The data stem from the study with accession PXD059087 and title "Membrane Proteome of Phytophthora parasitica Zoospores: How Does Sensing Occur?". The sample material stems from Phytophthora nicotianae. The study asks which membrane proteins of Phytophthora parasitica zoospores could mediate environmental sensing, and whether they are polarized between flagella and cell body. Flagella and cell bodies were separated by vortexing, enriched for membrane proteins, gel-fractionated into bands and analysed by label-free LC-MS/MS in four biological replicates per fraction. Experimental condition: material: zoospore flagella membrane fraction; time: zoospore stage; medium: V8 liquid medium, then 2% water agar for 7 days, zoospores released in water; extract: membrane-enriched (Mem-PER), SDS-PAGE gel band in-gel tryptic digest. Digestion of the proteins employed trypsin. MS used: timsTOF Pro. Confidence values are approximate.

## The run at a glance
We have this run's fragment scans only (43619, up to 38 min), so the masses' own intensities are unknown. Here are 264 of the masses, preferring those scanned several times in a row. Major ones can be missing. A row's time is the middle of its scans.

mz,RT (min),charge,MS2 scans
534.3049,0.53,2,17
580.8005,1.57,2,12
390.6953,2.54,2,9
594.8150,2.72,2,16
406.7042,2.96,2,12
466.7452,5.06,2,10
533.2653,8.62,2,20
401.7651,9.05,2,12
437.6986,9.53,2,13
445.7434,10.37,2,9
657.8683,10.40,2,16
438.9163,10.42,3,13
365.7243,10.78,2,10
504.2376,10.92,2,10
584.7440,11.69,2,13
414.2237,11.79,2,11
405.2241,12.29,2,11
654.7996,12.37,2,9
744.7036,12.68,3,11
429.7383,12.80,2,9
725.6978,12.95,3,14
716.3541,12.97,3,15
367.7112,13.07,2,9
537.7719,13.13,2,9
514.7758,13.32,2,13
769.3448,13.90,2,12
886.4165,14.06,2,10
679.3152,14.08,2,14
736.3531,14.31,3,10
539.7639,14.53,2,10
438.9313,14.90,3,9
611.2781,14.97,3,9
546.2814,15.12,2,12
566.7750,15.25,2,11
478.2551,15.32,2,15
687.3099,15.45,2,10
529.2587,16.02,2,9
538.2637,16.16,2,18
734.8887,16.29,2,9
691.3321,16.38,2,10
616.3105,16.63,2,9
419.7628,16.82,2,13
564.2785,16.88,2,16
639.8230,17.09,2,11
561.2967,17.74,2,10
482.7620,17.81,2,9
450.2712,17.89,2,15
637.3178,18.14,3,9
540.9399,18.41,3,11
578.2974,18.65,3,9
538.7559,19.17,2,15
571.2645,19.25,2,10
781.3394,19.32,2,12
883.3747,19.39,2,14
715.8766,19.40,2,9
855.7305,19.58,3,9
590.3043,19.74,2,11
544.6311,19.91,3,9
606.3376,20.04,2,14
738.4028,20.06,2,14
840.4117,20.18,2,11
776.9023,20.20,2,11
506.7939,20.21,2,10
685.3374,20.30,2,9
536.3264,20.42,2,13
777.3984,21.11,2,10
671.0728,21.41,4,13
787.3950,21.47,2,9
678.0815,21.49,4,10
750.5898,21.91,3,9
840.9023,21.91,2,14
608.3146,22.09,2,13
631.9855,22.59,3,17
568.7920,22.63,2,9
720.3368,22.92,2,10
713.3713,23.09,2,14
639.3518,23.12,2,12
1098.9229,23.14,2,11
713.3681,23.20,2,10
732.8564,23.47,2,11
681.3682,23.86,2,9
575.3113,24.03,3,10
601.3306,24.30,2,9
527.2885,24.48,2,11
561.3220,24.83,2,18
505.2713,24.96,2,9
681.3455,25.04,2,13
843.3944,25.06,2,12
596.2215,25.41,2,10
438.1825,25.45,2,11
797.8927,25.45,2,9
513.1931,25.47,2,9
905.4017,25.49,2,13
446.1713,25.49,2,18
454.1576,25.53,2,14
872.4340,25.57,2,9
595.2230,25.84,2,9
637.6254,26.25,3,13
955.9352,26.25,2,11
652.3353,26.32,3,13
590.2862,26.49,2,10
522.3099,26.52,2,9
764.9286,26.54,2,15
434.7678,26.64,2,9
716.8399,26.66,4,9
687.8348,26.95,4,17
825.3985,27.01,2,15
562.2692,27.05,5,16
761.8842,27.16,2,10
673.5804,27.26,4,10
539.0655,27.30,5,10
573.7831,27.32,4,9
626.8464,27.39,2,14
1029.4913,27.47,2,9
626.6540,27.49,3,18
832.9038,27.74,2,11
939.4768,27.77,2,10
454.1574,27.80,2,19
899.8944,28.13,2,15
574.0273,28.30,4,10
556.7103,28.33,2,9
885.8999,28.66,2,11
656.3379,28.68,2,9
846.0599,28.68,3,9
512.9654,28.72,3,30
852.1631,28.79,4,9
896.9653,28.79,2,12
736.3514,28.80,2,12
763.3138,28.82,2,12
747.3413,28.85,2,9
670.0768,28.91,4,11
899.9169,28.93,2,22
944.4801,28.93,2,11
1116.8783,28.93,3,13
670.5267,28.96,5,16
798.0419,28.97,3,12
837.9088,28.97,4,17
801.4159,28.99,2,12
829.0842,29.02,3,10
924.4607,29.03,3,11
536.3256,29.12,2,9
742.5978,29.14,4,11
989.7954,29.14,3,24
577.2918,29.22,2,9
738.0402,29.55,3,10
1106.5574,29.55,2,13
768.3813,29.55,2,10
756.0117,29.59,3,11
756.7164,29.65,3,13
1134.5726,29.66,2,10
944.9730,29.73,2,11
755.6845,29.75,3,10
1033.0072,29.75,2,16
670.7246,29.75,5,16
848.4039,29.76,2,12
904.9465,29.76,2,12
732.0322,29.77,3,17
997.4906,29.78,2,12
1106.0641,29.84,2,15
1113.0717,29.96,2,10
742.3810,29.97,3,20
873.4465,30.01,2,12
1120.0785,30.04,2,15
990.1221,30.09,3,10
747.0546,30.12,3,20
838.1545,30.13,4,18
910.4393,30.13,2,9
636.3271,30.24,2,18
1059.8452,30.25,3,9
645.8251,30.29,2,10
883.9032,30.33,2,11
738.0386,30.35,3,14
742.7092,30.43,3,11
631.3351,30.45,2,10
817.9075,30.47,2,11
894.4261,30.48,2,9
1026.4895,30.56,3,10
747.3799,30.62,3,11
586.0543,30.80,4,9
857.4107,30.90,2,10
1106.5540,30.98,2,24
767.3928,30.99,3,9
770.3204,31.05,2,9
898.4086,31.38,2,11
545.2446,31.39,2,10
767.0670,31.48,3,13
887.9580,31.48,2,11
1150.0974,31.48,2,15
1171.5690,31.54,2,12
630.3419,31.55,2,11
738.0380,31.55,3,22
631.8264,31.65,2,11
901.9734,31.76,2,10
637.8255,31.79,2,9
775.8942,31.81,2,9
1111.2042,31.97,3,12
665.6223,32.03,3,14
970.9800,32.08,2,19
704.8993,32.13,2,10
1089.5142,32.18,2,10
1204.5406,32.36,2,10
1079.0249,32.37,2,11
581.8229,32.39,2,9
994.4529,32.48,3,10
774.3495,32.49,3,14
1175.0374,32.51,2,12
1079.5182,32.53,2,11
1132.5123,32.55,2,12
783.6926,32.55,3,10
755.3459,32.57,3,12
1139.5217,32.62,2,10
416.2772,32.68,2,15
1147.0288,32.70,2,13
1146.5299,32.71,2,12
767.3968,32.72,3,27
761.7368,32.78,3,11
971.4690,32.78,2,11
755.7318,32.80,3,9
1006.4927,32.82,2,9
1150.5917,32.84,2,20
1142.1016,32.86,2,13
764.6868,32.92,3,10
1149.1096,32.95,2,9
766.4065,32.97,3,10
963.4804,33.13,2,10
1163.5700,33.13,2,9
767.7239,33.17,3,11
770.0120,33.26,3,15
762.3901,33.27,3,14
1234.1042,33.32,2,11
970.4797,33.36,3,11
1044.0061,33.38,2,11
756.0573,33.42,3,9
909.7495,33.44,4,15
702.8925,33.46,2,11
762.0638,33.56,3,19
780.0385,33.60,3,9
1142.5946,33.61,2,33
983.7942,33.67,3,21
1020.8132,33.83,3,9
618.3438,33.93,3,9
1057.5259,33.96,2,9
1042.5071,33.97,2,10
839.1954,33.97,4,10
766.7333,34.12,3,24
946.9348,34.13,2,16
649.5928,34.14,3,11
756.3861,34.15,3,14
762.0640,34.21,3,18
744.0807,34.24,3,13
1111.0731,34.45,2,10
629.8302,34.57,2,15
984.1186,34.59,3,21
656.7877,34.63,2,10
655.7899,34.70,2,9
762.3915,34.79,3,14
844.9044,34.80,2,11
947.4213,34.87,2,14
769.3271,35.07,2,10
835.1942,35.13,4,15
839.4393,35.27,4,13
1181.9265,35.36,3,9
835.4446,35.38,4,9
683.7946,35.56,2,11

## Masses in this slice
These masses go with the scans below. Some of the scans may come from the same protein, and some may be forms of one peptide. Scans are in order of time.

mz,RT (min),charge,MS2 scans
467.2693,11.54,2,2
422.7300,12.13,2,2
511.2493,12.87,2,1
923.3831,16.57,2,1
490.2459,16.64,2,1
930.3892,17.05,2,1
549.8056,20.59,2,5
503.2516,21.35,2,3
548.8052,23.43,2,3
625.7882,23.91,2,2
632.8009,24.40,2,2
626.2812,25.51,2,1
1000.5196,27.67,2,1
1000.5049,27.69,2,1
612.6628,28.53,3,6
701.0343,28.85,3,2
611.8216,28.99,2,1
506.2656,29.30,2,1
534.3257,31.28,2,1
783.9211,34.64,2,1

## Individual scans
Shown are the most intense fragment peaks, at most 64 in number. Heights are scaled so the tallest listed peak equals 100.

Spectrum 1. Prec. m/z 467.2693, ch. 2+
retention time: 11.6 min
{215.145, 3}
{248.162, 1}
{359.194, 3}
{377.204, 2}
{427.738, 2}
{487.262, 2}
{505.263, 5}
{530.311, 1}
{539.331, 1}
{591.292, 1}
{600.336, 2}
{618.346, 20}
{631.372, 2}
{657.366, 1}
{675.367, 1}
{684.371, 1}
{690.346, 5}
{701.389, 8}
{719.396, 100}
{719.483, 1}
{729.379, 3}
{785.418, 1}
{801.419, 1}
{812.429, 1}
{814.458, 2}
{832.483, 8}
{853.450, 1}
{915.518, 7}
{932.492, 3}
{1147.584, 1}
Call: TLTLQETK
Posterior probability: 99%
Protein: Proteasome subunit beta type-1 (AM587_10005246, W2GPM1)
Fragment matches:
{215.145, 3} unknown
{248.162, 1} y2
{359.194, 3} y3-H2O
{377.204, 2} y3
{427.738, 2} unknown
{487.262, 2} unknown
{505.263, 5} y4
{530.311, 1} unknown
{539.331, 1} unknown
{591.292, 1} unknown
{600.336, 2} y5-H2O
{618.346, 20} y5
{631.372, 2} unknown
{657.366, 1} unknown
{675.367, 1} unknown
{684.371, 1} unknown
{690.346, 5} unknown
{701.389, 8} y6-H2O
{719.396, 100} y6
{719.483, 1} unknown
{729.379, 3} unknown
{785.418, 1} unknown
{801.419, 1} unknown
{812.429, 1} unknown
{814.458, 2} unknown
{832.483, 8} y7
{853.450, 1} unknown
{915.518, 7} unknown
{932.492, 3} unknown
{1147.584, 1} unknown

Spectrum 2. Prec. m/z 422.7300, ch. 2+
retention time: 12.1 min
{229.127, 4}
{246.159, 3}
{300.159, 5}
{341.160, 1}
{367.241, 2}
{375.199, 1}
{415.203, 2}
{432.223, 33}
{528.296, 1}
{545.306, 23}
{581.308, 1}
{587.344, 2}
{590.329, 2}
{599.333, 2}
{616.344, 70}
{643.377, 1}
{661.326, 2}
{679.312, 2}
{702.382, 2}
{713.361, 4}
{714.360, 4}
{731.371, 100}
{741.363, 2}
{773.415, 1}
Call: IDALGEAR
Posterior probability: 99%
Protein: 40S ribosomal protein S12 (AM587_10014103, W2GCA4)
Fragment matches:
{229.127, 4} y2-NH3
{246.159, 3} y2
{300.159, 5} b3
{341.160, 1} unknown
{367.241, 2} unknown
{375.199, 1} y3
{415.203, 2} unknown
{432.223, 33} y4
{528.296, 1} unknown
{545.306, 23} y5
{581.308, 1} unknown
{587.344, 2} unknown
{590.329, 2} unknown
{599.333, 2} unknown
{616.344, 70} y6
{643.377, 1} unknown
{661.326, 2} unknown
{679.312, 2} unknown
{702.382, 2} unknown
{713.361, 4} y7-H2O
{714.360, 4} unknown
{731.371, 100} y7
{741.363, 2} unknown
{773.415, 1} unknown

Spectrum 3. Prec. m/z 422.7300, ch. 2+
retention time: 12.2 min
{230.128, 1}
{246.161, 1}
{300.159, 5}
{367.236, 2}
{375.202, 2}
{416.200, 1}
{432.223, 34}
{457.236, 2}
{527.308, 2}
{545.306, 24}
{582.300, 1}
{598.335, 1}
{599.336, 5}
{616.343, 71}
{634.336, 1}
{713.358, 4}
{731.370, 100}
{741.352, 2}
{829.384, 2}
The same precursor as scan 2 and at about the same time. Recurring here: that scan's b3, y2, y3, y4, y5, y6 and y7.
Call: IDALGEAR
Posterior probability: 99%
Protein: 40S ribosomal protein S12 (AM587_10014103, W2GCA4)
Fragment matches:
{230.128, 1} unknown
{246.161, 1} y2
{300.159, 5} b3
{367.236, 2} unknown
{375.202, 2} y3
{416.200, 1} unknown
{432.223, 34} y4
{457.236, 2} unknown
{527.308, 2} unknown
{545.306, 24} y5
{582.300, 1} unknown
{598.335, 1} y6-H2O
{599.336, 5} unknown
{616.343, 71} y6
{634.336, 1} unknown
{713.358, 4} y7-H2O
{731.370, 100} y7
{741.352, 2} unknown
{829.384, 2} unknown

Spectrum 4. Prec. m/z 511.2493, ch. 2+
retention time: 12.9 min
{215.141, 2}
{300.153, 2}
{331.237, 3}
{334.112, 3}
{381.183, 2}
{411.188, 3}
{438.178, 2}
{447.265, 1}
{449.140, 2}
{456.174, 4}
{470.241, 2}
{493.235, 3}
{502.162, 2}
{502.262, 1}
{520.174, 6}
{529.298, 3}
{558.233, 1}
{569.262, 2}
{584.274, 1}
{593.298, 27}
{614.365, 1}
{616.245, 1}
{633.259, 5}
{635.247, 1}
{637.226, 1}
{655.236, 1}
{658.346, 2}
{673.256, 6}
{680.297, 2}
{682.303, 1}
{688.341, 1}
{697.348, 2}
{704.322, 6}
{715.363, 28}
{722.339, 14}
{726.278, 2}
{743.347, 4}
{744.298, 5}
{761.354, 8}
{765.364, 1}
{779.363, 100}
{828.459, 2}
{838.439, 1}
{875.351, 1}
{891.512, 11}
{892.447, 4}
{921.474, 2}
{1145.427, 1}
Call: ELGEM(ox)DALK
Posterior probability: 99%
Protein: 40S ribosomal protein S12 (AM587_10014103, W2GCA4)
Fragment matches:
{215.141, 2} a2
{300.153, 2} b3
{331.237, 3} y3
{334.112, 3} unknown
{381.183, 2} y7-H2O(2+)
{411.188, 3} b4-H2O
{438.178, 2} unknown
{447.265, 1} unknown
{449.140, 2} unknown
{456.174, 4} unknown
{470.241, 2} unknown
{493.235, 3} unknown
{502.162, 2} unknown
{502.262, 1} unknown
{520.174, 6} unknown
{529.298, 3} y5-CH4SO
{558.233, 1} unknown
{569.262, 2} unknown
{584.274, 1} unknown
{593.298, 27} y5
{614.365, 1} unknown
{616.245, 1} unknown
{633.259, 5} unknown
{635.247, 1} unknown
{637.226, 1} unknown
{655.236, 1} unknown
{658.346, 2} y6-CH4SO
{673.256, 6} b6-H2O
{680.297, 2} unknown
{682.303, 1} unknown
{688.341, 1} unknown
{697.348, 2} unknown
{704.322, 6} unknown
{715.363, 28} y7-CH4SO
{722.339, 14} y6
{726.278, 2} unknown
{743.347, 4} unknown
{744.298, 5} unknown
{761.354, 8} y7-H2O
{765.364, 1} unknown
{779.363, 100} y7
{828.459, 2} unknown
{838.439, 1} unknown
{875.351, 1} unknown
{891.512, 11} unknown
{892.447, 4} y8
{921.474, 2} unknown
{1145.427, 1} unknown

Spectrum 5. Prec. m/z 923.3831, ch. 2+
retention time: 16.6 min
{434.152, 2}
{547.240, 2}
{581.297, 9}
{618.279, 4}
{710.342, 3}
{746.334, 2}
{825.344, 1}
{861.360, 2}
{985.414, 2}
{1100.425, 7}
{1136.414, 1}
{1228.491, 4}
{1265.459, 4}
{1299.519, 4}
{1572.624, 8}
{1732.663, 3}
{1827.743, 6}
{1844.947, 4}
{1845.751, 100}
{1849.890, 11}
Call: LC(cam)C(cam)LAQDC(cam)DEPSYSK
Posterior probability: 99%
Protein: 40S ribosomal protein S12 (AM587_10014103, W2GCA4)
Fragment matches:
{434.152, 2} b3
{547.240, 2} b4
{581.297, 9} y5
{618.279, 4} b5
{710.342, 3} y6
{746.334, 2} b6
{825.344, 1} unknown
{861.360, 2} b7
{985.414, 2} unknown
{1100.425, 7} y9
{1136.414, 1} b9
{1228.491, 4} y10
{1265.459, 4} b10
{1299.519, 4} y11
{1572.624, 8} y13
{1732.663, 3} y14
{1827.743, 6} unknown
{1844.947, 4} unknown
{1845.751, 100} parent
{1849.890, 11} unknown

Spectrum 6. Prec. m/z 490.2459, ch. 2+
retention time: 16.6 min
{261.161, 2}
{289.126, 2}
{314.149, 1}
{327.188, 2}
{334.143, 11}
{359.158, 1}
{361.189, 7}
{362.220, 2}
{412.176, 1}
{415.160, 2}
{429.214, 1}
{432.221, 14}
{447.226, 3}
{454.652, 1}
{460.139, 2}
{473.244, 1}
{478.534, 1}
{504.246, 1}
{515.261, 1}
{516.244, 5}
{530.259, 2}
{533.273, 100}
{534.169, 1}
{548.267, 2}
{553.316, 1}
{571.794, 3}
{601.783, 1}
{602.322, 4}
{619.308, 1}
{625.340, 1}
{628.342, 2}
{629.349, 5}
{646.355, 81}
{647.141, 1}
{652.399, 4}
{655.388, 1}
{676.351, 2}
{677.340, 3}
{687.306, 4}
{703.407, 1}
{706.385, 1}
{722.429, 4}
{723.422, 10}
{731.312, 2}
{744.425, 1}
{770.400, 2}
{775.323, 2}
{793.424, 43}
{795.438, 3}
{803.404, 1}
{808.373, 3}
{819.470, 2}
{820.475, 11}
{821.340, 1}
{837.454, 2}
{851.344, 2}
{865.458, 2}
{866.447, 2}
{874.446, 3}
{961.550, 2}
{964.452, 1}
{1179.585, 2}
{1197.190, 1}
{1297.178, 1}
Call: DAFITAGER
Posterior probability: 99%
Protein: Proteasome subunit beta type-1 (AM587_10005246, W2GPM1)
Fragment matches:
{261.161, 2} int FI
{289.126, 2} unknown
{314.149, 1} unknown
{327.188, 2} unknown
{334.143, 11} b3
{359.158, 1} int TAGE
{361.189, 7} y3
{362.220, 2} unknown
{412.176, 1} unknown
{415.160, 2} unknown
{429.214, 1} b4-H2O
{432.221, 14} y4
{447.226, 3} b4
{454.652, 1} unknown
{460.139, 2} unknown
{473.244, 1} unknown
{478.534, 1} unknown
{504.246, 1} unknown
{515.261, 1} y5-H2O
{516.244, 5} y5-NH3
{530.259, 2} b5-H2O
{533.273, 100} y5
{534.169, 1} unknown
{548.267, 2} b5
{553.316, 1} unknown
{571.794, 3} unknown
{601.783, 1} unknown
{602.322, 4} unknown
{619.308, 1} b6
{625.340, 1} unknown
{628.342, 2} y6-H2O
{629.349, 5} unknown
{646.355, 81} y6
{647.141, 1} unknown
{652.399, 4} unknown
{655.388, 1} unknown
{676.351, 2} unknown
{677.340, 3} unknown
{687.306, 4} unknown
{703.407, 1} unknown
{706.385, 1} unknown
{722.429, 4} unknown
{723.422, 10} unknown
{731.312, 2} unknown
{744.425, 1} unknown
{770.400, 2} unknown
{775.323, 2} unknown
{793.424, 43} y7
{795.438, 3} unknown
{803.404, 1} unknown
{808.373, 3} unknown
{819.470, 2} unknown
{820.475, 11} unknown
{821.340, 1} unknown
{837.454, 2} unknown
{851.344, 2} unknown
{865.458, 2} unknown
{866.447, 2} unknown
{874.446, 3} unknown
{961.550, 2} unknown
{964.452, 1} unknown
{1179.585, 2} unknown
{1197.190, 1} unknown
{1297.178, 1} unknown

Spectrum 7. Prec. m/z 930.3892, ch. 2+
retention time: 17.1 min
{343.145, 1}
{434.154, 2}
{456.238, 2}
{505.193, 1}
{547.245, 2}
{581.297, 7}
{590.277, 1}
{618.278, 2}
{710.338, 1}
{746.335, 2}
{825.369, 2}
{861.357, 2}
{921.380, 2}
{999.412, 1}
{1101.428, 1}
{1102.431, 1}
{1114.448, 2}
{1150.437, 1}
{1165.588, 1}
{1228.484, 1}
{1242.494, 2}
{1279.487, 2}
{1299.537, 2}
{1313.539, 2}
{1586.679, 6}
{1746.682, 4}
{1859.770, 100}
Relative to scan 5, this peptide measures about 14.01 Da heavier. The peaks in common include scan 5's b3, b4, b5, b6, b7, y5 and y6. Shifted by that mass: that scan's b9 to 1150.437, b10 to 1279.487, y9 to 1114.448, y10 to 1242.494, y11 to 1313.539.
Call: LC(cam)C(cam)LAQDC(pam)DEPSYSK
Posterior probability: 90%
Protein: 40S ribosomal protein S12 (AM587_10014103, W2GCA4)
Fragment matches:
{343.145, 1} unknown
{434.154, 2} b3
{456.238, 2} unknown
{505.193, 1} int C(cam)C(cam)LA
{547.245, 2} b4
{581.297, 7} y5
{590.277, 1} a5
{618.278, 2} b5
{710.338, 1} y6
{746.335, 2} b6
{825.369, 2} y7
{861.357, 2} b7
{921.380, 2} parent-H2O(2+)
{999.412, 1} y8
{1101.428, 1} unknown
{1102.431, 1} unknown
{1114.448, 2} y9
{1150.437, 1} b9
{1165.588, 1} unknown
{1228.484, 1} unknown
{1242.494, 2} y10
{1279.487, 2} b10
{1299.537, 2} unknown
{1313.539, 2} y11
{1586.679, 6} unknown
{1746.682, 4} y14
{1859.770, 100} parent

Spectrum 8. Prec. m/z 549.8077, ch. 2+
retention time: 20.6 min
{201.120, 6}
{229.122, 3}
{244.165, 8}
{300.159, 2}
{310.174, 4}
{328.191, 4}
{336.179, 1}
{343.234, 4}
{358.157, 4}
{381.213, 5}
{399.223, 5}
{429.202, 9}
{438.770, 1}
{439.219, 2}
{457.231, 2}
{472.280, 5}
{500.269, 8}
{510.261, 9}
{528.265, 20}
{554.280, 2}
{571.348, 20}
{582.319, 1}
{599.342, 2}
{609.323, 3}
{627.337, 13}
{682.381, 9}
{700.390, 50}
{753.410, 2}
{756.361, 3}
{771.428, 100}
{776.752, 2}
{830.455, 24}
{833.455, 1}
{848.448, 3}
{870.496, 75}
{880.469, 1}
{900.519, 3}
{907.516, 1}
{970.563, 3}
Call: EVVAEVEVPK
Posterior probability: 99%
Protein: 40S ribosomal protein S12 (AM587_10014103, W2GCA4)
Fragment matches:
{201.120, 6} a2
{229.122, 3} b2
{244.165, 8} y2
{300.159, 2} int VAE
{310.174, 4} b3-H2O
{328.191, 4} b3
{336.179, 1} unknown
{343.234, 4} y3
{358.157, 4} unknown
{381.213, 5} b4-H2O
{399.223, 5} b4
{429.202, 9} int AEVE
{438.770, 1} unknown
{439.219, 2} unknown
{457.231, 2} int EVEV
{472.280, 5} y4
{500.269, 8} unknown
{510.261, 9} b5-H2O
{528.265, 20} b5
{554.280, 2} unknown
{571.348, 20} y5
{582.319, 1} unknown
{599.342, 2} a6
{609.323, 3} b6-H2O
{627.337, 13} b6
{682.381, 9} y6-H2O
{700.390, 50} y6
{753.410, 2} y7-H2O
{756.361, 3} unknown
{771.428, 100} y7
{776.752, 2} unknown
{830.455, 24} unknown
{833.455, 1} unknown
{848.448, 3} unknown
{870.496, 75} y8
{880.469, 1} unknown
{900.519, 3} unknown
{907.516, 1} unknown
{970.563, 3} unknown

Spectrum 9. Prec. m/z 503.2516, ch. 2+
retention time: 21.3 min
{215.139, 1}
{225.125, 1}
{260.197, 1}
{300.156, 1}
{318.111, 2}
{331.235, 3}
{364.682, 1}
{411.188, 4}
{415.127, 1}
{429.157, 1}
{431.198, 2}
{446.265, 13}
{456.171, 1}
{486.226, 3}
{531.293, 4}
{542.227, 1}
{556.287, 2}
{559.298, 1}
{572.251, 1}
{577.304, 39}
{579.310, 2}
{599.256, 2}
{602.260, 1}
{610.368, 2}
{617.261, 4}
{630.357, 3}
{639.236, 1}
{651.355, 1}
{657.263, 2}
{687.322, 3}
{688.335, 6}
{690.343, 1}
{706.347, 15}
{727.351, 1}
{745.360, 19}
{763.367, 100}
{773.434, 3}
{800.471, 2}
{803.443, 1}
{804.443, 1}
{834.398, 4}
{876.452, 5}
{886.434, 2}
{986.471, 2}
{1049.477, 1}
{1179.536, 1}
Against scan 4, the neutral mass is about 16.00 Da lighter. Recurring here: that scan's b3 and y3. Shifted by that mass: that scan's y5 to 577.304, y6 to 706.347, y7 to 763.367, y8 to 876.452.
Call: ELGEMDALK
Posterior probability: 99%
Protein: 40S ribosomal protein S12 (AM587_10014103, W2GCA4)
Fragment matches:
{215.139, 1} a2
{225.125, 1} b2-H2O
{260.197, 1} y2
{300.156, 1} b3
{318.111, 2} int GEM
{331.235, 3} y3
{364.682, 1} unknown
{411.188, 4} b4-H2O
{415.127, 1} unknown
{429.157, 1} unknown
{431.198, 2} int LGEM
{446.265, 13} y4
{456.171, 1} unknown
{486.226, 3} unknown
{531.293, 4} unknown
{542.227, 1} b5-H2O
{556.287, 2} unknown
{559.298, 1} y5-H2O
{572.251, 1} unknown
{577.304, 39} y5
{579.310, 2} unknown
{599.256, 2} unknown
{602.260, 1} unknown
{610.368, 2} unknown
{617.261, 4} unknown
{630.357, 3} unknown
{639.236, 1} unknown
{651.355, 1} unknown
{657.263, 2} b6-H2O
{687.322, 3} unknown
{688.335, 6} y6-H2O
{690.343, 1} unknown
{706.347, 15} y6
{727.351, 1} unknown
{745.360, 19} y7-H2O
{763.367, 100} y7
{773.434, 3} unknown
{800.471, 2} unknown
{803.443, 1} unknown
{804.443, 1} unknown
{834.398, 4} unknown
{876.452, 5} y8
{886.434, 2} unknown
{986.471, 2} unknown
{1049.477, 1} unknown
{1179.536, 1} unknown

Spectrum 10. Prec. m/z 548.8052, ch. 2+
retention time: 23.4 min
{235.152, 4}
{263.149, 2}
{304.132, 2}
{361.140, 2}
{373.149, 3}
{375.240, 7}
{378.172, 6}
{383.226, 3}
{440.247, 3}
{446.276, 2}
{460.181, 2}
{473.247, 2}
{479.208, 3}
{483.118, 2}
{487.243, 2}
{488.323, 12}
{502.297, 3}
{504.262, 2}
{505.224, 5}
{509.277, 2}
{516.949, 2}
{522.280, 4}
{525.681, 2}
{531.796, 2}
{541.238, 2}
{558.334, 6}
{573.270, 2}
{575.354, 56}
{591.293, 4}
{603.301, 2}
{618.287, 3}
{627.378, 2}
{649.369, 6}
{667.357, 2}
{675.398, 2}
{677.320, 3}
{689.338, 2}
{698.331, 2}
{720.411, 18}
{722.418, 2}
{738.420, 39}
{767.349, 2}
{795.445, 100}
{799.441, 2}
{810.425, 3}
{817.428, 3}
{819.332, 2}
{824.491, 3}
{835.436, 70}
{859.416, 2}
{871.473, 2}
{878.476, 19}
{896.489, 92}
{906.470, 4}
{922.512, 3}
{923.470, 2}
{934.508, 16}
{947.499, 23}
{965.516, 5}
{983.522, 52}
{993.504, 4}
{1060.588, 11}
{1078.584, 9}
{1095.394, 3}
Call: LSTGYSILSR
Posterior probability: 99%
Protein: Proteasome subunit beta type-1 (AM587_10005246, W2GPM1)
Fragment matches:
{235.152, 4} unknown
{263.149, 2} unknown
{304.132, 2} unknown
{361.140, 2} unknown
{373.149, 3} unknown
{375.240, 7} y3
{378.172, 6} unknown
{383.226, 3} unknown
{440.247, 3} unknown
{446.276, 2} unknown
{460.181, 2} unknown
{473.247, 2} unknown
{479.208, 3} unknown
{483.118, 2} unknown
{487.243, 2} unknown
{488.323, 12} y4
{502.297, 3} unknown
{504.262, 2} unknown
{505.224, 5} unknown
{509.277, 2} unknown
{516.949, 2} unknown
{522.280, 4} unknown
{525.681, 2} unknown
{531.796, 2} unknown
{541.238, 2} unknown
{558.334, 6} y5-NH3
{573.270, 2} unknown
{575.354, 56} y5
{591.293, 4} unknown
{603.301, 2} unknown
{618.287, 3} unknown
{627.378, 2} unknown
{649.369, 6} unknown
{667.357, 2} unknown
{675.398, 2} unknown
{677.320, 3} unknown
{689.338, 2} unknown
{698.331, 2} unknown
{720.411, 18} y6-H2O
{722.418, 2} unknown
{738.420, 39} y6
{767.349, 2} unknown
{795.445, 100} y7
{799.441, 2} unknown
{810.425, 3} unknown
{817.428, 3} unknown
{819.332, 2} unknown
{824.491, 3} unknown
{835.436, 70} unknown
{859.416, 2} unknown
{871.473, 2} unknown
{878.476, 19} y8-H2O
{896.489, 92} y8
{906.470, 4} unknown
{922.512, 3} unknown
{923.470, 2} unknown
{934.508, 16} unknown
{947.499, 23} unknown
{965.516, 5} y9-H2O
{983.522, 52} y9
{993.504, 4} unknown
{1060.588, 11} unknown
{1078.584, 9} unknown
{1095.394, 3} unknown
Probable co-eluting peptide: YVDAFGNIAK/2 at m/z 549.29, with b3 378.172, y6 649.369, y8 835.436, y9 934.508

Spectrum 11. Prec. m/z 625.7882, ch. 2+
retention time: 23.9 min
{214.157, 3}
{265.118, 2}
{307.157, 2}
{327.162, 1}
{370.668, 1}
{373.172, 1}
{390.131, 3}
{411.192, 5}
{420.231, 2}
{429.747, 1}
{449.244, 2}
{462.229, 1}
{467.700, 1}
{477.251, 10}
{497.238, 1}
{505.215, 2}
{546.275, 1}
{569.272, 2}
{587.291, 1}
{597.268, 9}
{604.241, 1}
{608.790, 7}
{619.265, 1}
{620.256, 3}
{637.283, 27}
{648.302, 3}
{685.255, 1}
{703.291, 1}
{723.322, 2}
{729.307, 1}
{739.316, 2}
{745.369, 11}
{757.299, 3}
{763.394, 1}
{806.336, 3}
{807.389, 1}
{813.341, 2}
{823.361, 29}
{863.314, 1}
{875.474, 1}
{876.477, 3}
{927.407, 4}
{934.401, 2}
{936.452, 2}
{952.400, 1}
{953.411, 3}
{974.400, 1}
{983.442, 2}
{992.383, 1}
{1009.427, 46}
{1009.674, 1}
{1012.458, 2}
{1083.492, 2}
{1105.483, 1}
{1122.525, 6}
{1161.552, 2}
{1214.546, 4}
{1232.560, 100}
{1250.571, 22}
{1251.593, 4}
Call: QLGEWC(cam)GLC(cam)K
Posterior probability: 99%
Protein: 40S ribosomal protein S12 (AM587_10014103, W2GCA4)
Fragment matches:
{214.157, 3} a2
{265.118, 2} unknown
{307.157, 2} unknown
{327.162, 1} unknown
{370.668, 1} unknown
{373.172, 1} unknown
{390.131, 3} unknown
{411.192, 5} b4-NH3
{420.231, 2} y3
{429.747, 1} unknown
{449.244, 2} unknown
{462.229, 1} unknown
{467.700, 1} y7-H2O(2+)
{477.251, 10} y4
{497.238, 1} unknown
{505.215, 2} y8(2+)
{546.275, 1} unknown
{569.272, 2} unknown
{587.291, 1} unknown
{597.268, 9} b5-NH3
{604.241, 1} unknown
{608.790, 7} unknown
{619.265, 1} unknown
{620.256, 3} y5-NH3
{637.283, 27} y5
{648.302, 3} unknown
{685.255, 1} unknown
{703.291, 1} unknown
{723.322, 2} unknown
{729.307, 1} unknown
{739.316, 2} unknown
{745.369, 11} unknown
{757.299, 3} b6-NH3
{763.394, 1} unknown
{806.336, 3} y6-NH3
{807.389, 1} unknown
{813.341, 2} b7-H2O
{823.361, 29} y6
{863.314, 1} unknown
{875.474, 1} unknown
{876.477, 3} unknown
{927.407, 4} b8-NH3
{934.401, 2} y7-H2O
{936.452, 2} unknown
{952.400, 1} y7
{953.411, 3} unknown
{974.400, 1} unknown
{983.442, 2} unknown
{992.383, 1} y8-NH3
{1009.427, 46} y8
{1009.674, 1} unknown
{1012.458, 2} unknown
{1083.492, 2} unknown
{1105.483, 1} y9-NH3
{1122.525, 6} y9
{1161.552, 2} unknown
{1214.546, 4} unknown
{1232.560, 100} unknown
{1250.571, 22} parent
{1251.593, 4} unknown

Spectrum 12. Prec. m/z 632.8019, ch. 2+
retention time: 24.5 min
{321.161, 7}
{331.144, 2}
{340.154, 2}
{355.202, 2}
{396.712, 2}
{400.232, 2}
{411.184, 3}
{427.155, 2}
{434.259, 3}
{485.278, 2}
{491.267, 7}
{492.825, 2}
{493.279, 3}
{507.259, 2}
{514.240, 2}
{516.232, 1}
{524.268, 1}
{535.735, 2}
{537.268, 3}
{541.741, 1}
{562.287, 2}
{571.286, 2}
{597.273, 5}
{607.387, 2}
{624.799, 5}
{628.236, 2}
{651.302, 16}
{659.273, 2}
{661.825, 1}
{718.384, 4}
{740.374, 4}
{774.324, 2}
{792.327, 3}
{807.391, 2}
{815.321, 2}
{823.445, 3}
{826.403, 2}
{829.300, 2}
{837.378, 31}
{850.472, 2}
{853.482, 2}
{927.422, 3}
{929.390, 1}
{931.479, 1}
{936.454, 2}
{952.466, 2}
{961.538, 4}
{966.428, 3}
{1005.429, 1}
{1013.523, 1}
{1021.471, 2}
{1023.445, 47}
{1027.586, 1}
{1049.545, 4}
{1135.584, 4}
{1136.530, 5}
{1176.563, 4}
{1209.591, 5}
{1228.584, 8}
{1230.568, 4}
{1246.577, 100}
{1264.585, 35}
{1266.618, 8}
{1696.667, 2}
Compared with scan 11, this peptide measures about 14.03 Da heavier. Moved by the same mass: scan 11's y4 to 491.267, y5 to 651.302, y6 to 837.378, y7 to 966.428, y8 to 1023.445.
Call: QLGEWC(cam)GLC(pam)K
Posterior probability: 75%
Protein: 40S ribosomal protein S12 (AM587_10014103, W2GCA4), if the peptide is right
Fragment matches:
{321.161, 7} y2
{331.144, 2} int C(cam)GL
{340.154, 2} unknown
{355.202, 2} unknown
{396.712, 2} unknown
{400.232, 2} unknown
{411.184, 3} unknown
{427.155, 2} unknown
{434.259, 3} unknown
{485.278, 2} unknown
{491.267, 7} y4
{492.825, 2} unknown
{493.279, 3} unknown
{507.259, 2} unknown
{514.240, 2} unknown
{516.232, 1} unknown
{524.268, 1} unknown
{535.735, 2} unknown
{537.268, 3} unknown
{541.741, 1} unknown
{562.287, 2} unknown
{571.286, 2} unknown
{597.273, 5} b5-NH3
{607.387, 2} unknown
{624.799, 5} unknown
{628.236, 2} unknown
{651.302, 16} y5
{659.273, 2} unknown
{661.825, 1} unknown
{718.384, 4} unknown
{740.374, 4} unknown
{774.324, 2} b6
{792.327, 3} unknown
{807.391, 2} unknown
{815.321, 2} unknown
{823.445, 3} unknown
{826.403, 2} unknown
{829.300, 2} unknown
{837.378, 31} y6
{850.472, 2} unknown
{853.482, 2} unknown
{927.422, 3} unknown
{929.390, 1} unknown
{931.479, 1} unknown
{936.454, 2} unknown
{952.466, 2} unknown
{961.538, 4} unknown
{966.428, 3} y7
{1005.429, 1} y8-H2O
{1013.523, 1} unknown
{1021.471, 2} unknown
{1023.445, 47} y8
{1027.586, 1} unknown
{1049.545, 4} unknown
{1135.584, 4} unknown
{1136.530, 5} y9
{1176.563, 4} unknown
{1209.591, 5} unknown
{1228.584, 8} unknown
{1230.568, 4} unknown
{1246.577, 100} unknown
{1264.585, 35} parent
{1266.618, 8} unknown
{1696.667, 2} unknown

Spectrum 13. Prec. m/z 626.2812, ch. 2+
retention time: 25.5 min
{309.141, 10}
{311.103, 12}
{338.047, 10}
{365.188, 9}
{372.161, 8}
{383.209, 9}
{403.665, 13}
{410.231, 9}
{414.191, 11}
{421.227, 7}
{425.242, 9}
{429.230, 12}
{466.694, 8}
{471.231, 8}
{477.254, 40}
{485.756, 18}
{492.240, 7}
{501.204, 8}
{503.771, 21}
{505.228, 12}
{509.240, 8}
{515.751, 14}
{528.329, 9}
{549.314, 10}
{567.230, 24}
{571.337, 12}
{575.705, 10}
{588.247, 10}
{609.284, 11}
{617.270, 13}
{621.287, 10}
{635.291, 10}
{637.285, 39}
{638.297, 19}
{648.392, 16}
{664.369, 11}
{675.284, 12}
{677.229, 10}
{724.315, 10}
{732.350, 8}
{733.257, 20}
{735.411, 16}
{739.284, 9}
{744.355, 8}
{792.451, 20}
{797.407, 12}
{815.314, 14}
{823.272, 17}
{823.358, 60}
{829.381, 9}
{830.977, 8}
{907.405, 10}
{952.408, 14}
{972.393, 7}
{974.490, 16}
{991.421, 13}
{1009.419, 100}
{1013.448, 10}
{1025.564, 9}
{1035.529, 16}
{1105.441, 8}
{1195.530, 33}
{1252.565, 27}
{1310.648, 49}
Compared with scan 11, this peptide measures about 0.99 Da heavier. Shared peaks include that scan's y4, y5, y6, y7 and y8.
Call: Q(deam)LGEWC(cam)GLC(cam)K
Posterior probability: 90%
Protein: 40S ribosomal protein S12 (AM587_10014103, W2GCA4)
Fragment matches:
{309.141, 10} unknown
{311.103, 12} unknown
{338.047, 10} unknown
{365.188, 9} unknown
{372.161, 8} unknown
{383.209, 9} unknown
{403.665, 13} y6-NH3(2+)
{410.231, 9} unknown
{414.191, 11} unknown
{421.227, 7} unknown
{425.242, 9} unknown
{429.230, 12} unknown
{466.694, 8} unknown
{471.231, 8} unknown
{477.254, 40} y4
{485.756, 18} unknown
{492.240, 7} unknown
{501.204, 8} unknown
{503.771, 21} unknown
{505.228, 12} unknown
{509.240, 8} unknown
{515.751, 14} unknown
{528.329, 9} unknown
{549.314, 10} unknown
{567.230, 24} unknown
{571.337, 12} unknown
{575.705, 10} unknown
{588.247, 10} unknown
{609.284, 11} unknown
{617.270, 13} parent-H2O(2+)
{621.287, 10} unknown
{635.291, 10} unknown
{637.285, 39} y5
{638.297, 19} unknown
{648.392, 16} unknown
{664.369, 11} unknown
{675.284, 12} unknown
{677.229, 10} unknown
{724.315, 10} unknown
{732.350, 8} unknown
{733.257, 20} unknown
{735.411, 16} unknown
{739.284, 9} unknown
{744.355, 8} unknown
{792.451, 20} unknown
{797.407, 12} unknown
{815.314, 14} b7-NH3
{823.272, 17} unknown
{823.358, 60} y6
{829.381, 9} unknown
{830.977, 8} unknown
{907.405, 10} unknown
{952.408, 14} y7
{972.393, 7} unknown
{974.490, 16} unknown
{991.421, 13} y8-H2O
{1009.419, 100} y8
{1013.448, 10} unknown
{1025.564, 9} unknown
{1035.529, 16} unknown
{1105.441, 8} b9
{1195.530, 33} unknown
{1252.565, 27} unknown
{1310.648, 49} unknown

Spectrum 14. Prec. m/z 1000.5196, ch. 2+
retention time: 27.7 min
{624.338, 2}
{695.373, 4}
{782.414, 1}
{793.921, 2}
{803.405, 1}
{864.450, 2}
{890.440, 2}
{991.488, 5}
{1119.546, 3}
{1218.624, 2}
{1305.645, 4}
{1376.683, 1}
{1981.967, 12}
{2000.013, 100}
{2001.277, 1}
Call: LADNPLASVQTSSNDAQIR
Posterior probability: 90%
Protein: Potassium voltage-gated channel subfamily A member 4 (AM587_10002863, A0A0W8DVC1)
Fragment matches:
{624.338, 2} b6
{695.373, 4} b7
{782.414, 1} b8
{793.921, 2} y15(2+)
{803.405, 1} y7
{864.450, 2} b9-NH3
{890.440, 2} y8
{991.488, 5} y9
{1119.546, 3} y10
{1218.624, 2} y11
{1305.645, 4} y12
{1376.683, 1} y13
{1981.967, 12} unknown
{2000.013, 100} parent
{2001.277, 1} unknown

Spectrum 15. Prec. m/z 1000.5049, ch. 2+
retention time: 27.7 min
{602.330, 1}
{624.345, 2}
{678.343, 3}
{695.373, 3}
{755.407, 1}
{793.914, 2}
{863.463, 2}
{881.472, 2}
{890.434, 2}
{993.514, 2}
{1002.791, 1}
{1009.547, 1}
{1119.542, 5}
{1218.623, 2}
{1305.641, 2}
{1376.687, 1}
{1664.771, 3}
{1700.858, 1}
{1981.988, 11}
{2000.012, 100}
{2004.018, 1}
Same precursor as scan 14 and at about the same time. Recurring here: that scan's b6, b7, y8, y10, y11, y12, y13 and y15(2+).
Call: LADNPLASVQTSSNDAQIR
Posterior probability: 99%
Protein: Potassium voltage-gated channel subfamily A member 4 (AM587_10002863, A0A0W8DVC1)
Fragment matches:
{602.330, 1} y5
{624.345, 2} b6
{678.343, 3} b7-NH3
{695.373, 3} b7
{755.407, 1} unknown
{793.914, 2} y15(2+)
{863.463, 2} b9-H2O
{881.472, 2} b9
{890.434, 2} y8
{993.514, 2} unknown
{1002.791, 1} unknown
{1009.547, 1} b10
{1119.542, 5} y10
{1218.623, 2} y11
{1305.641, 2} y12
{1376.687, 1} y13
{1664.771, 3} unknown
{1700.858, 1} y16
{1981.988, 11} unknown
{2000.012, 100} parent
{2004.018, 1} unknown

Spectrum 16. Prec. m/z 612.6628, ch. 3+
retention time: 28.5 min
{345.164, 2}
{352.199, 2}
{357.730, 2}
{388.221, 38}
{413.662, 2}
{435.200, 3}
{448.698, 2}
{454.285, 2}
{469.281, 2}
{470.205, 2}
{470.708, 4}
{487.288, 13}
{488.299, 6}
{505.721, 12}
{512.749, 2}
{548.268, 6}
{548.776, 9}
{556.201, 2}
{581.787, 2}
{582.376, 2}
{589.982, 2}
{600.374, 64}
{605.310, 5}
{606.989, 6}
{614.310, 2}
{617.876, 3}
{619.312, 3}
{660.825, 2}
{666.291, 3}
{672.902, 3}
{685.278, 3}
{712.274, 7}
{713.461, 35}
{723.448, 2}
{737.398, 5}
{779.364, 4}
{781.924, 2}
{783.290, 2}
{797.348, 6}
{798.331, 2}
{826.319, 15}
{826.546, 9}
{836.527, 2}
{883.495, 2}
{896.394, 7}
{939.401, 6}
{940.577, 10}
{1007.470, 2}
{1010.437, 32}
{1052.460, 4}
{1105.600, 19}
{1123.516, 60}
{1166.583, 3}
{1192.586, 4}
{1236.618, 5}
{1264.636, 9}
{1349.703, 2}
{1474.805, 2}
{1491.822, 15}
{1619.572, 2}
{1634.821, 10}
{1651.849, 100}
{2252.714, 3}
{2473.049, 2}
Call: ALC(cam)EEHGVNLILVPSGK
Posterior probability: 99%
Protein: 40S ribosomal protein S12 (AM587_10014103, W2GCA4)
Fragment matches:
{345.164, 2} b3
{352.199, 2} unknown
{357.730, 2} unknown
{388.221, 38} y4
{413.662, 2} unknown
{435.200, 3} unknown
{448.698, 2} b8(2+)
{454.285, 2} unknown
{469.281, 2} y5-H2O
{470.205, 2} unknown
{470.708, 4} unknown
{487.288, 13} y5
{488.299, 6} unknown
{505.721, 12} b9(2+)
{512.749, 2} unknown
{548.268, 6} unknown
{548.776, 9} unknown
{556.201, 2} unknown
{581.787, 2} unknown
{582.376, 2} unknown
{589.982, 2} unknown
{600.374, 64} y6
{605.310, 5} unknown
{606.989, 6} parent-NH3(3+)
{614.310, 2} unknown
{617.876, 3} unknown
{619.312, 3} unknown
{660.825, 2} unknown
{666.291, 3} unknown
{672.902, 3} unknown
{685.278, 3} unknown
{712.274, 7} unknown
{713.461, 35} y7
{723.448, 2} unknown
{737.398, 5} y14-H2O(2+)
{779.364, 4} unknown
{781.924, 2} unknown
{783.290, 2} unknown
{797.348, 6} unknown
{798.331, 2} unknown
{826.319, 15} unknown
{826.546, 9} y8
{836.527, 2} unknown
{883.495, 2} unknown
{896.394, 7} b8
{939.401, 6} unknown
{940.577, 10} y9
{1007.470, 2} unknown
{1010.437, 32} b9
{1052.460, 4} unknown
{1105.600, 19} unknown
{1123.516, 60} b10
{1166.583, 3} unknown
{1192.586, 4} unknown
{1236.618, 5} b11
{1264.636, 9} unknown
{1349.703, 2} b12
{1474.805, 2} y14-NH3
{1491.822, 15} y14
{1619.572, 2} unknown
{1634.821, 10} y15-NH3
{1651.849, 100} y15
{2252.714, 3} unknown
{2473.049, 2} unknown

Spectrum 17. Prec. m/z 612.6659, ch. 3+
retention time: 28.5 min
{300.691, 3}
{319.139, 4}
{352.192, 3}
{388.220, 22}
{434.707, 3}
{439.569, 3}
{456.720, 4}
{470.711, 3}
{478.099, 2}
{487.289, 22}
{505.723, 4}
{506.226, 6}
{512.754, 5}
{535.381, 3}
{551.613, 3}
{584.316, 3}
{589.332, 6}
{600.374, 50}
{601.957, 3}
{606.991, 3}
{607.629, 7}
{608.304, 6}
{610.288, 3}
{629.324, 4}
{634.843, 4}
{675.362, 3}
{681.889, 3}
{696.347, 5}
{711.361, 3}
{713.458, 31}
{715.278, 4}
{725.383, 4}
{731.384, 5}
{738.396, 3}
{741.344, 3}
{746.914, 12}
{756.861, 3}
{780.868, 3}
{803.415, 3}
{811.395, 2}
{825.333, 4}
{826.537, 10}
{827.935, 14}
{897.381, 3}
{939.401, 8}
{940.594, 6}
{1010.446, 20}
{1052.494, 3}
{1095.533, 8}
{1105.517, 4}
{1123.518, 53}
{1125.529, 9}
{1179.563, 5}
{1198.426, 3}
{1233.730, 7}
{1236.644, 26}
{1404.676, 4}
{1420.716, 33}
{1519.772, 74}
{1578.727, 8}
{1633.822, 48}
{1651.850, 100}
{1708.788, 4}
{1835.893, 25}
The same precursor as scan 16 and at about the same time. Shared peaks include scan 16's b10, y4, y5, y6, y7, y8, y9 and y15.
Call: ALC(cam)EEHGVNLILVPSGK
Posterior probability: 99%
Protein: 40S ribosomal protein S12 (AM587_10014103, W2GCA4)
Fragment matches:
{300.691, 3} y6(2+)
{319.139, 4} unknown
{352.192, 3} unknown
{388.220, 22} y4
{434.707, 3} unknown
{439.569, 3} unknown
{456.720, 4} unknown
{470.711, 3} unknown
{478.099, 2} unknown
{487.289, 22} y5
{505.723, 4} b9(2+)
{506.226, 6} unknown
{512.754, 5} unknown
{535.381, 3} unknown
{551.613, 3} unknown
{584.316, 3} unknown
{589.332, 6} unknown
{600.374, 50} y6
{601.957, 3} unknown
{606.991, 3} parent-NH3(3+)
{607.629, 7} unknown
{608.304, 6} unknown
{610.288, 3} b11-NH3(2+)
{629.324, 4} unknown
{634.843, 4} unknown
{675.362, 3} unknown
{681.889, 3} y13(2+)
{696.347, 5} unknown
{711.361, 3} unknown
{713.458, 31} y7
{715.278, 4} unknown
{725.383, 4} unknown
{731.384, 5} unknown
{738.396, 3} unknown
{741.344, 3} unknown
{746.914, 12} unknown
{756.861, 3} unknown
{780.868, 3} unknown
{803.415, 3} unknown
{811.395, 2} unknown
{825.333, 4} unknown
{826.537, 10} y8
{827.935, 14} unknown
{897.381, 3} unknown
{939.401, 8} unknown
{940.594, 6} y9
{1010.446, 20} b9
{1052.494, 3} unknown
{1095.533, 8} a10
{1105.517, 4} b10-H2O
{1123.518, 53} b10
{1125.529, 9} unknown
{1179.563, 5} unknown
{1198.426, 3} unknown
{1233.730, 7} y12
{1236.644, 26} unknown
{1404.676, 4} unknown
{1420.716, 33} unknown
{1519.772, 74} unknown
{1578.727, 8} unknown
{1633.822, 48} y15-H2O
{1651.850, 100} y15
{1708.788, 4} unknown
{1835.893, 25} unknown

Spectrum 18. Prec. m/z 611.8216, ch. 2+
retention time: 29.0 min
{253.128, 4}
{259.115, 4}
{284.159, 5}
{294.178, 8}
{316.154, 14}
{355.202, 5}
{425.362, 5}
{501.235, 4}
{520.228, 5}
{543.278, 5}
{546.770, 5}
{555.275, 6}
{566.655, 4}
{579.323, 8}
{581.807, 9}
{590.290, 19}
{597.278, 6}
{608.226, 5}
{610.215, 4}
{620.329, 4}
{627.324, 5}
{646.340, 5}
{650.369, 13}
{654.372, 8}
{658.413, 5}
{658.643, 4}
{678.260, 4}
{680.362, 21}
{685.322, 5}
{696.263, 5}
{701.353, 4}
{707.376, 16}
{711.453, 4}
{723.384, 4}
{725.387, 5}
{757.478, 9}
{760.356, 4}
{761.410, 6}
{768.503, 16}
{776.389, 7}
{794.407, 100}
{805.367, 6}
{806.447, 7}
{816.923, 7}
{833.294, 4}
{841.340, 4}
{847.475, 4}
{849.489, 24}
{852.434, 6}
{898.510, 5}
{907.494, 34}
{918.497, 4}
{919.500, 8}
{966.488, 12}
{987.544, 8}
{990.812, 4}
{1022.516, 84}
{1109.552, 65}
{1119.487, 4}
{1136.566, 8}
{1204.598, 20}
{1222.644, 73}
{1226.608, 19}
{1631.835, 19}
Call: LSDINTDGLFK
Posterior probability: 99%
Protein: Large ribosomal subunit protein uL24c (AM588_10000994, A0A0W8CNW9)
Fragment matches:
{253.128, 4} unknown
{259.115, 4} unknown
{284.159, 5} unknown
{294.178, 8} y2
{316.154, 14} b3
{355.202, 5} unknown
{425.362, 5} unknown
{501.235, 4} unknown
{520.228, 5} unknown
{543.278, 5} b5
{546.770, 5} y10-NH3(2+)
{555.275, 6} y10(2+)
{566.655, 4} unknown
{579.323, 8} y5
{581.807, 9} unknown
{590.290, 19} unknown
{597.278, 6} unknown
{608.226, 5} unknown
{610.215, 4} unknown
{620.329, 4} unknown
{627.324, 5} unknown
{646.340, 5} unknown
{650.369, 13} unknown
{654.372, 8} unknown
{658.413, 5} unknown
{658.643, 4} unknown
{678.260, 4} unknown
{680.362, 21} y6
{685.322, 5} unknown
{696.263, 5} unknown
{701.353, 4} unknown
{707.376, 16} unknown
{711.453, 4} unknown
{723.384, 4} unknown
{725.387, 5} unknown
{757.478, 9} unknown
{760.356, 4} unknown
{761.410, 6} unknown
{768.503, 16} unknown
{776.389, 7} y7-H2O
{794.407, 100} y7
{805.367, 6} unknown
{806.447, 7} unknown
{816.923, 7} unknown
{833.294, 4} unknown
{841.340, 4} unknown
{847.475, 4} unknown
{849.489, 24} unknown
{852.434, 6} unknown
{898.510, 5} unknown
{907.494, 34} y8
{918.497, 4} unknown
{919.500, 8} unknown
{966.488, 12} unknown
{987.544, 8} unknown
{990.812, 4} unknown
{1022.516, 84} y9
{1109.552, 65} y10
{1119.487, 4} unknown
{1136.566, 8} unknown
{1204.598, 20} unknown
{1222.644, 73} unknown
{1226.608, 19} unknown
{1631.835, 19} unknown

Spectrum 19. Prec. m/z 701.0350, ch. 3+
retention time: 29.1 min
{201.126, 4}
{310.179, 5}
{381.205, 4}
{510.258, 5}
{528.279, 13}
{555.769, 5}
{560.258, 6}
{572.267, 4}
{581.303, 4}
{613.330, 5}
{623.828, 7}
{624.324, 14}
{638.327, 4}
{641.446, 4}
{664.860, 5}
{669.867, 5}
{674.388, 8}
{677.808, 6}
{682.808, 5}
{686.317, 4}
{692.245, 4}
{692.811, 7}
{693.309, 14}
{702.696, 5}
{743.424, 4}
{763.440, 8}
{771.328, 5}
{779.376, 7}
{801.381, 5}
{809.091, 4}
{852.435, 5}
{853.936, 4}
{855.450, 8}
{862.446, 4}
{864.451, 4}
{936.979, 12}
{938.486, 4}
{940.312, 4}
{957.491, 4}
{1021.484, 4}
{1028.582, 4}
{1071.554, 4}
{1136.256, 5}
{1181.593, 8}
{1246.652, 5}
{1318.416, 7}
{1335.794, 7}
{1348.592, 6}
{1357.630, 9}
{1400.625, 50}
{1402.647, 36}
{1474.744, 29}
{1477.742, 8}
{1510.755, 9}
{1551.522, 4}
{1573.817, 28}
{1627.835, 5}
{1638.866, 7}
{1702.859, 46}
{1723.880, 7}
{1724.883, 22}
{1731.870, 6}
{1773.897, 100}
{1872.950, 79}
Compared with scan 8, this peptide measures about 1002.48 Da heavier. Shifted by that mass: that scan's y2 to 1246.652 (y11 here), y4 to 1474.744 (y13 here), y5 to 1573.817 (y14 here), y6 to 1702.859 (y15 here), y7 to 1773.897 (y16 here).
Call: EVVAEVEVPKELGEM(ox)DALK
Posterior probability: 55%
Protein: 40S ribosomal protein S12 (AM587_10014103, W2GCA4), if the peptide is right
Fragment matches:
{201.126, 4} a2
{310.179, 5} b3-H2O
{381.205, 4} unknown
{510.258, 5} b5-H2O
{528.279, 13} unknown
{555.769, 5} unknown
{560.258, 6} unknown
{572.267, 4} unknown
{581.303, 4} unknown
{613.330, 5} unknown
{623.828, 7} y11(2+)
{624.324, 14} unknown
{638.327, 4} unknown
{641.446, 4} unknown
{664.860, 5} unknown
{669.867, 5} unknown
{674.388, 8} unknown
{677.808, 6} unknown
{682.808, 5} unknown
{686.317, 4} unknown
{692.245, 4} unknown
{692.811, 7} unknown
{693.309, 14} unknown
{702.696, 5} unknown
{743.424, 4} unknown
{763.440, 8} unknown
{771.328, 5} unknown
{779.376, 7} unknown
{801.381, 5} unknown
{809.091, 4} unknown
{852.435, 5} unknown
{853.936, 4} unknown
{855.450, 8} b8
{862.446, 4} unknown
{864.451, 4} unknown
{936.979, 12} y17(2+)
{938.486, 4} unknown
{940.312, 4} unknown
{957.491, 4} y9-CH4SO
{1021.484, 4} y9
{1028.582, 4} unknown
{1071.554, 4} unknown
{1136.256, 5} unknown
{1181.593, 8} unknown
{1246.652, 5} y11
{1318.416, 7} unknown
{1335.794, 7} unknown
{1348.592, 6} unknown
{1357.630, 9} unknown
{1400.625, 50} unknown
{1402.647, 36} unknown
{1474.744, 29} y13
{1477.742, 8} unknown
{1510.755, 9} unknown
{1551.522, 4} unknown
{1573.817, 28} y14
{1627.835, 5} unknown
{1638.866, 7} y15-CH4SO
{1702.859, 46} y15
{1723.880, 7} unknown
{1724.883, 22} unknown
{1731.870, 6} unknown
{1773.897, 100} y16
{1872.950, 79} y17

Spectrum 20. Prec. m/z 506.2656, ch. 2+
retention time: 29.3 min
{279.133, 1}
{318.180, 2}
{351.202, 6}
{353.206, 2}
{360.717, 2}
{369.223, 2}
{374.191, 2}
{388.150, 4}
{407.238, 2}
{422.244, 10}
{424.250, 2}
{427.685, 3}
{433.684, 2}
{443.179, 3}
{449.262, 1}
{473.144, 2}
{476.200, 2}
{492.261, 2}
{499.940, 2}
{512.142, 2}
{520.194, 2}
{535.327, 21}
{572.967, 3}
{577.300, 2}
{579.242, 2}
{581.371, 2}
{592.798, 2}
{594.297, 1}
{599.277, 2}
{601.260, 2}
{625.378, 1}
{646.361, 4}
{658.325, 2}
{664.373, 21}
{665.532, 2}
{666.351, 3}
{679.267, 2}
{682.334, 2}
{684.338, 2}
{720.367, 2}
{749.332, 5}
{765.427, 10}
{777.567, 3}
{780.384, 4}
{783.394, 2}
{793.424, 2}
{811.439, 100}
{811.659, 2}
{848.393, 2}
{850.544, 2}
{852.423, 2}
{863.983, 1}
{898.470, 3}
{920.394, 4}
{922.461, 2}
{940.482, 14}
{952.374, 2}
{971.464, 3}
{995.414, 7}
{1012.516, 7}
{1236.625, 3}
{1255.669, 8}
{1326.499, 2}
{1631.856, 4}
Call: AEFELAGFK
Posterior probability: 99%
Protein: Uncharacterized protein (L916_06492, W2J8U4)
Fragment matches:
{279.133, 1} unknown
{318.180, 2} unknown
{351.202, 6} y3
{353.206, 2} unknown
{360.717, 2} unknown
{369.223, 2} unknown
{374.191, 2} unknown
{388.150, 4} unknown
{407.238, 2} unknown
{422.244, 10} y4
{424.250, 2} unknown
{427.685, 3} unknown
{433.684, 2} unknown
{443.179, 3} unknown
{449.262, 1} unknown
{473.144, 2} unknown
{476.200, 2} unknown
{492.261, 2} unknown
{499.940, 2} unknown
{512.142, 2} unknown
{520.194, 2} unknown
{535.327, 21} y5
{572.967, 3} unknown
{577.300, 2} unknown
{579.242, 2} unknown
{581.371, 2} unknown
{592.798, 2} unknown
{594.297, 1} unknown
{599.277, 2} unknown
{601.260, 2} unknown
{625.378, 1} unknown
{646.361, 4} y6-H2O
{658.325, 2} unknown
{664.373, 21} y6
{665.532, 2} unknown
{666.351, 3} unknown
{679.267, 2} unknown
{682.334, 2} unknown
{684.338, 2} unknown
{720.367, 2} unknown
{749.332, 5} unknown
{765.427, 10} unknown
{777.567, 3} unknown
{780.384, 4} unknown
{783.394, 2} unknown
{793.424, 2} y7-H2O
{811.439, 100} y7
{811.659, 2} unknown
{848.393, 2} unknown
{850.544, 2} unknown
{852.423, 2} unknown
{863.983, 1} unknown
{898.470, 3} unknown
{920.394, 4} unknown
{922.461, 2} y8-H2O
{940.482, 14} y8
{952.374, 2} unknown
{971.464, 3} unknown
{995.414, 7} unknown
{1012.516, 7} unknown
{1236.625, 3} unknown
{1255.669, 8} unknown
{1326.499, 2} unknown
{1631.856, 4} unknown

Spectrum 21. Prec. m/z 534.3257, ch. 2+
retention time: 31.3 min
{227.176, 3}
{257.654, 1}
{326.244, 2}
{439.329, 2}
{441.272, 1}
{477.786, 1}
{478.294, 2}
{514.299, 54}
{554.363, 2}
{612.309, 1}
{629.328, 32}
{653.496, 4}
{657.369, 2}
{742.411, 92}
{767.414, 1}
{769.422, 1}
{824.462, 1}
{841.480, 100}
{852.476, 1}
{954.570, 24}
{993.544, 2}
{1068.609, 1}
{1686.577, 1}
Call: ILVLDPIER
Posterior probability: 99%
Protein: Potassium voltage-gated channel subfamily A member 4 (AM587_10002863, A0A0W8DVC1)
Fragment matches:
{227.176, 3} b2
{257.654, 1} y4(2+)
{326.244, 2} b3
{439.329, 2} b4
{441.272, 1} int LVLD
{477.786, 1} y8(2+)
{478.294, 2} unknown
{514.299, 54} y4
{554.363, 2} unknown
{612.309, 1} unknown
{629.328, 32} y5
{653.496, 4} unknown
{657.369, 2} unknown
{742.411, 92} y6
{767.414, 1} unknown
{769.422, 1} unknown
{824.462, 1} unknown
{841.480, 100} y7
{852.476, 1} unknown
{954.570, 24} y8
{993.544, 2} unknown
{1068.609, 1} unknown
{1686.577, 1} unknown

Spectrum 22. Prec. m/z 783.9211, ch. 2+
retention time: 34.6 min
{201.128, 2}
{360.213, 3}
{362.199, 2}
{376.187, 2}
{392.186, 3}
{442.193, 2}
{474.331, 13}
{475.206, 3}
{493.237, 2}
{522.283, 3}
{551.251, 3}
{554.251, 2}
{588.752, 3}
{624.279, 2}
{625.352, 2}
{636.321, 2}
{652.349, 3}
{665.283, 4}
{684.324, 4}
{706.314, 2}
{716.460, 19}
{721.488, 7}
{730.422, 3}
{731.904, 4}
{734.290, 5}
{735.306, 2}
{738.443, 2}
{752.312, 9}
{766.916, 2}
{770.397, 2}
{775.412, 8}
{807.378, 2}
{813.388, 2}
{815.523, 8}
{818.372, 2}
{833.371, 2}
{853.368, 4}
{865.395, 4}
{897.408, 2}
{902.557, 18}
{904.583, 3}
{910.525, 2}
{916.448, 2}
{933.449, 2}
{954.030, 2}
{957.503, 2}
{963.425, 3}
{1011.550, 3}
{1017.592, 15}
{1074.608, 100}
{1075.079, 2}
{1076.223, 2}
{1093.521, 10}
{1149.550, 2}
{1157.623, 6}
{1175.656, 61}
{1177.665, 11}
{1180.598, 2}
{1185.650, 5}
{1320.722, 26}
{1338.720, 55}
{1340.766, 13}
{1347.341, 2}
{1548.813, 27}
Call: DIYTGDSVEILTIK
Posterior probability: 99%
Protein: Proteasome subunit beta type-1 (AM587_10005246, W2GPM1)
Fragment matches:
{201.128, 2} a2
{360.213, 3} unknown
{362.199, 2} unknown
{376.187, 2} unknown
{392.186, 3} b3
{442.193, 2} unknown
{474.331, 13} y4
{475.206, 3} unknown
{493.237, 2} b4
{522.283, 3} unknown
{551.251, 3} unknown
{554.251, 2} unknown
{588.752, 3} unknown
{624.279, 2} unknown
{625.352, 2} unknown
{636.321, 2} unknown
{652.349, 3} unknown
{665.283, 4} b6
{684.324, 4} unknown
{706.314, 2} unknown
{716.460, 19} y6
{721.488, 7} unknown
{730.422, 3} unknown
{731.904, 4} unknown
{734.290, 5} b7-H2O
{735.306, 2} unknown
{738.443, 2} unknown
{752.312, 9} b7
{766.916, 2} unknown
{770.397, 2} unknown
{775.412, 8} parent-NH3(2+)
{807.378, 2} unknown
{813.388, 2} unknown
{815.523, 8} y7
{818.372, 2} unknown
{833.371, 2} b8-H2O
{853.368, 4} unknown
{865.395, 4} unknown
{897.408, 2} unknown
{902.557, 18} y8
{904.583, 3} unknown
{910.525, 2} unknown
{916.448, 2} unknown
{933.449, 2} unknown
{954.030, 2} unknown
{957.503, 2} unknown
{963.425, 3} unknown
{1011.550, 3} unknown
{1017.592, 15} y9
{1074.608, 100} y10
{1075.079, 2} unknown
{1076.223, 2} unknown
{1093.521, 10} b10
{1149.550, 2} unknown
{1157.623, 6} unknown
{1175.656, 61} y11
{1177.665, 11} unknown
{1180.598, 2} unknown
{1185.650, 5} unknown
{1320.722, 26} y12-H2O
{1338.720, 55} y12
{1340.766, 13} unknown
{1347.341, 2} unknown
{1548.813, 27} unknown

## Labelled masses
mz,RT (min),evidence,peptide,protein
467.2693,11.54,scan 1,TLTLQETK,Proteasome subunit beta type-1 (W2GPM1)
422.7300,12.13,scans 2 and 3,IDALGEAR,40S ribosomal protein S12 (W2GCA4)
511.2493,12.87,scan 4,ELGEM(ox)DALK,40S ribosomal protein S12 (W2GCA4)
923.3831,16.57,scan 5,LC(cam)C(cam)LAQDC(cam)DEPSYSK,40S ribosomal protein S12 (W2GCA4)
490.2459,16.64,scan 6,DAFITAGER,Proteasome subunit beta type-1 (W2GPM1)
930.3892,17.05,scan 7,LC(cam)C(cam)LAQDC(pam)DEPSYSK,40S ribosomal protein S12 (W2GCA4)
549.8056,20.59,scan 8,EVVAEVEVPK,40S ribosomal protein S12 (W2GCA4)
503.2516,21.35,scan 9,ELGEMDALK,40S ribosomal protein S12 (W2GCA4)
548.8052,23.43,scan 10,LSTGYSILSR,Proteasome subunit beta type-1 (W2GPM1)
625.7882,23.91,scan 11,QLGEWC(cam)GLC(cam)K,40S ribosomal protein S12 (W2GCA4)
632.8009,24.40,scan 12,QLGEWC(cam)GLC(pam)K (uncertain),"40S ribosomal protein S12 (W2GCA4), if the peptide is right"
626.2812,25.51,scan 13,Q(deam)LGEWC(cam)GLC(cam)K,40S ribosomal protein S12 (W2GCA4)
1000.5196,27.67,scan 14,LADNPLASVQTSSNDAQIR,Potassium voltage-gated channel subfamily A member 4 (A0A0W8DVC1)
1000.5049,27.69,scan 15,LADNPLASVQTSSNDAQIR,Potassium voltage-gated channel subfamily A member 4 (A0A0W8DVC1)
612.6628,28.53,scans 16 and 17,ALC(cam)EEHGVNLILVPSGK,40S ribosomal protein S12 (W2GCA4)
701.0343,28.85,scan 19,EVVAEVEVPKELGEM(ox)DALK (uncertain),"40S ribosomal protein S12 (W2GCA4), if the peptide is right"
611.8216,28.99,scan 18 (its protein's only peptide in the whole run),LSDINTDGLFK,Large ribosomal subunit protein uL24c (A0A0W8CNW9) (rests on one peptide)
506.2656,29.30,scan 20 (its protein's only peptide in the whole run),AEFELAGFK,Uncharacterized protein (W2J8U4) (rests on one peptide)
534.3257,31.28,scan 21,ILVLDPIER,Potassium voltage-gated channel subfamily A member 4 (A0A0W8DVC1)
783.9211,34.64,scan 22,DIYTGDSVEILTIK,Proteasome subunit beta type-1 (W2GPM1)

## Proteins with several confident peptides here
- Scans 1, 6, 10 and 22: 4 peptides of Proteasome subunit beta type-1 (AM587_10005246, W2GPM1). These scans cover residues 64-73, 199-206 and 211-233 of its 247 residues.
- Scans 2, 3, 4, 5, 7, 8, 9, 11, 13, 16 and 17: 6 peptides of 40S ribosomal protein S12 (AM587_10014103, W2GCA4). These scans cover residues 42-60, 90-104 and 108-142 of its 175 residues. Scans 12 and 19 may belong here too.
- Scans 14, 15 and 21: 2 peptides of Potassium voltage-gated channel subfamily A member 4 (AM587_10002863, A0A0W8DVC1). These scans cover residues 481-489 and 497-515 of its 882 residues.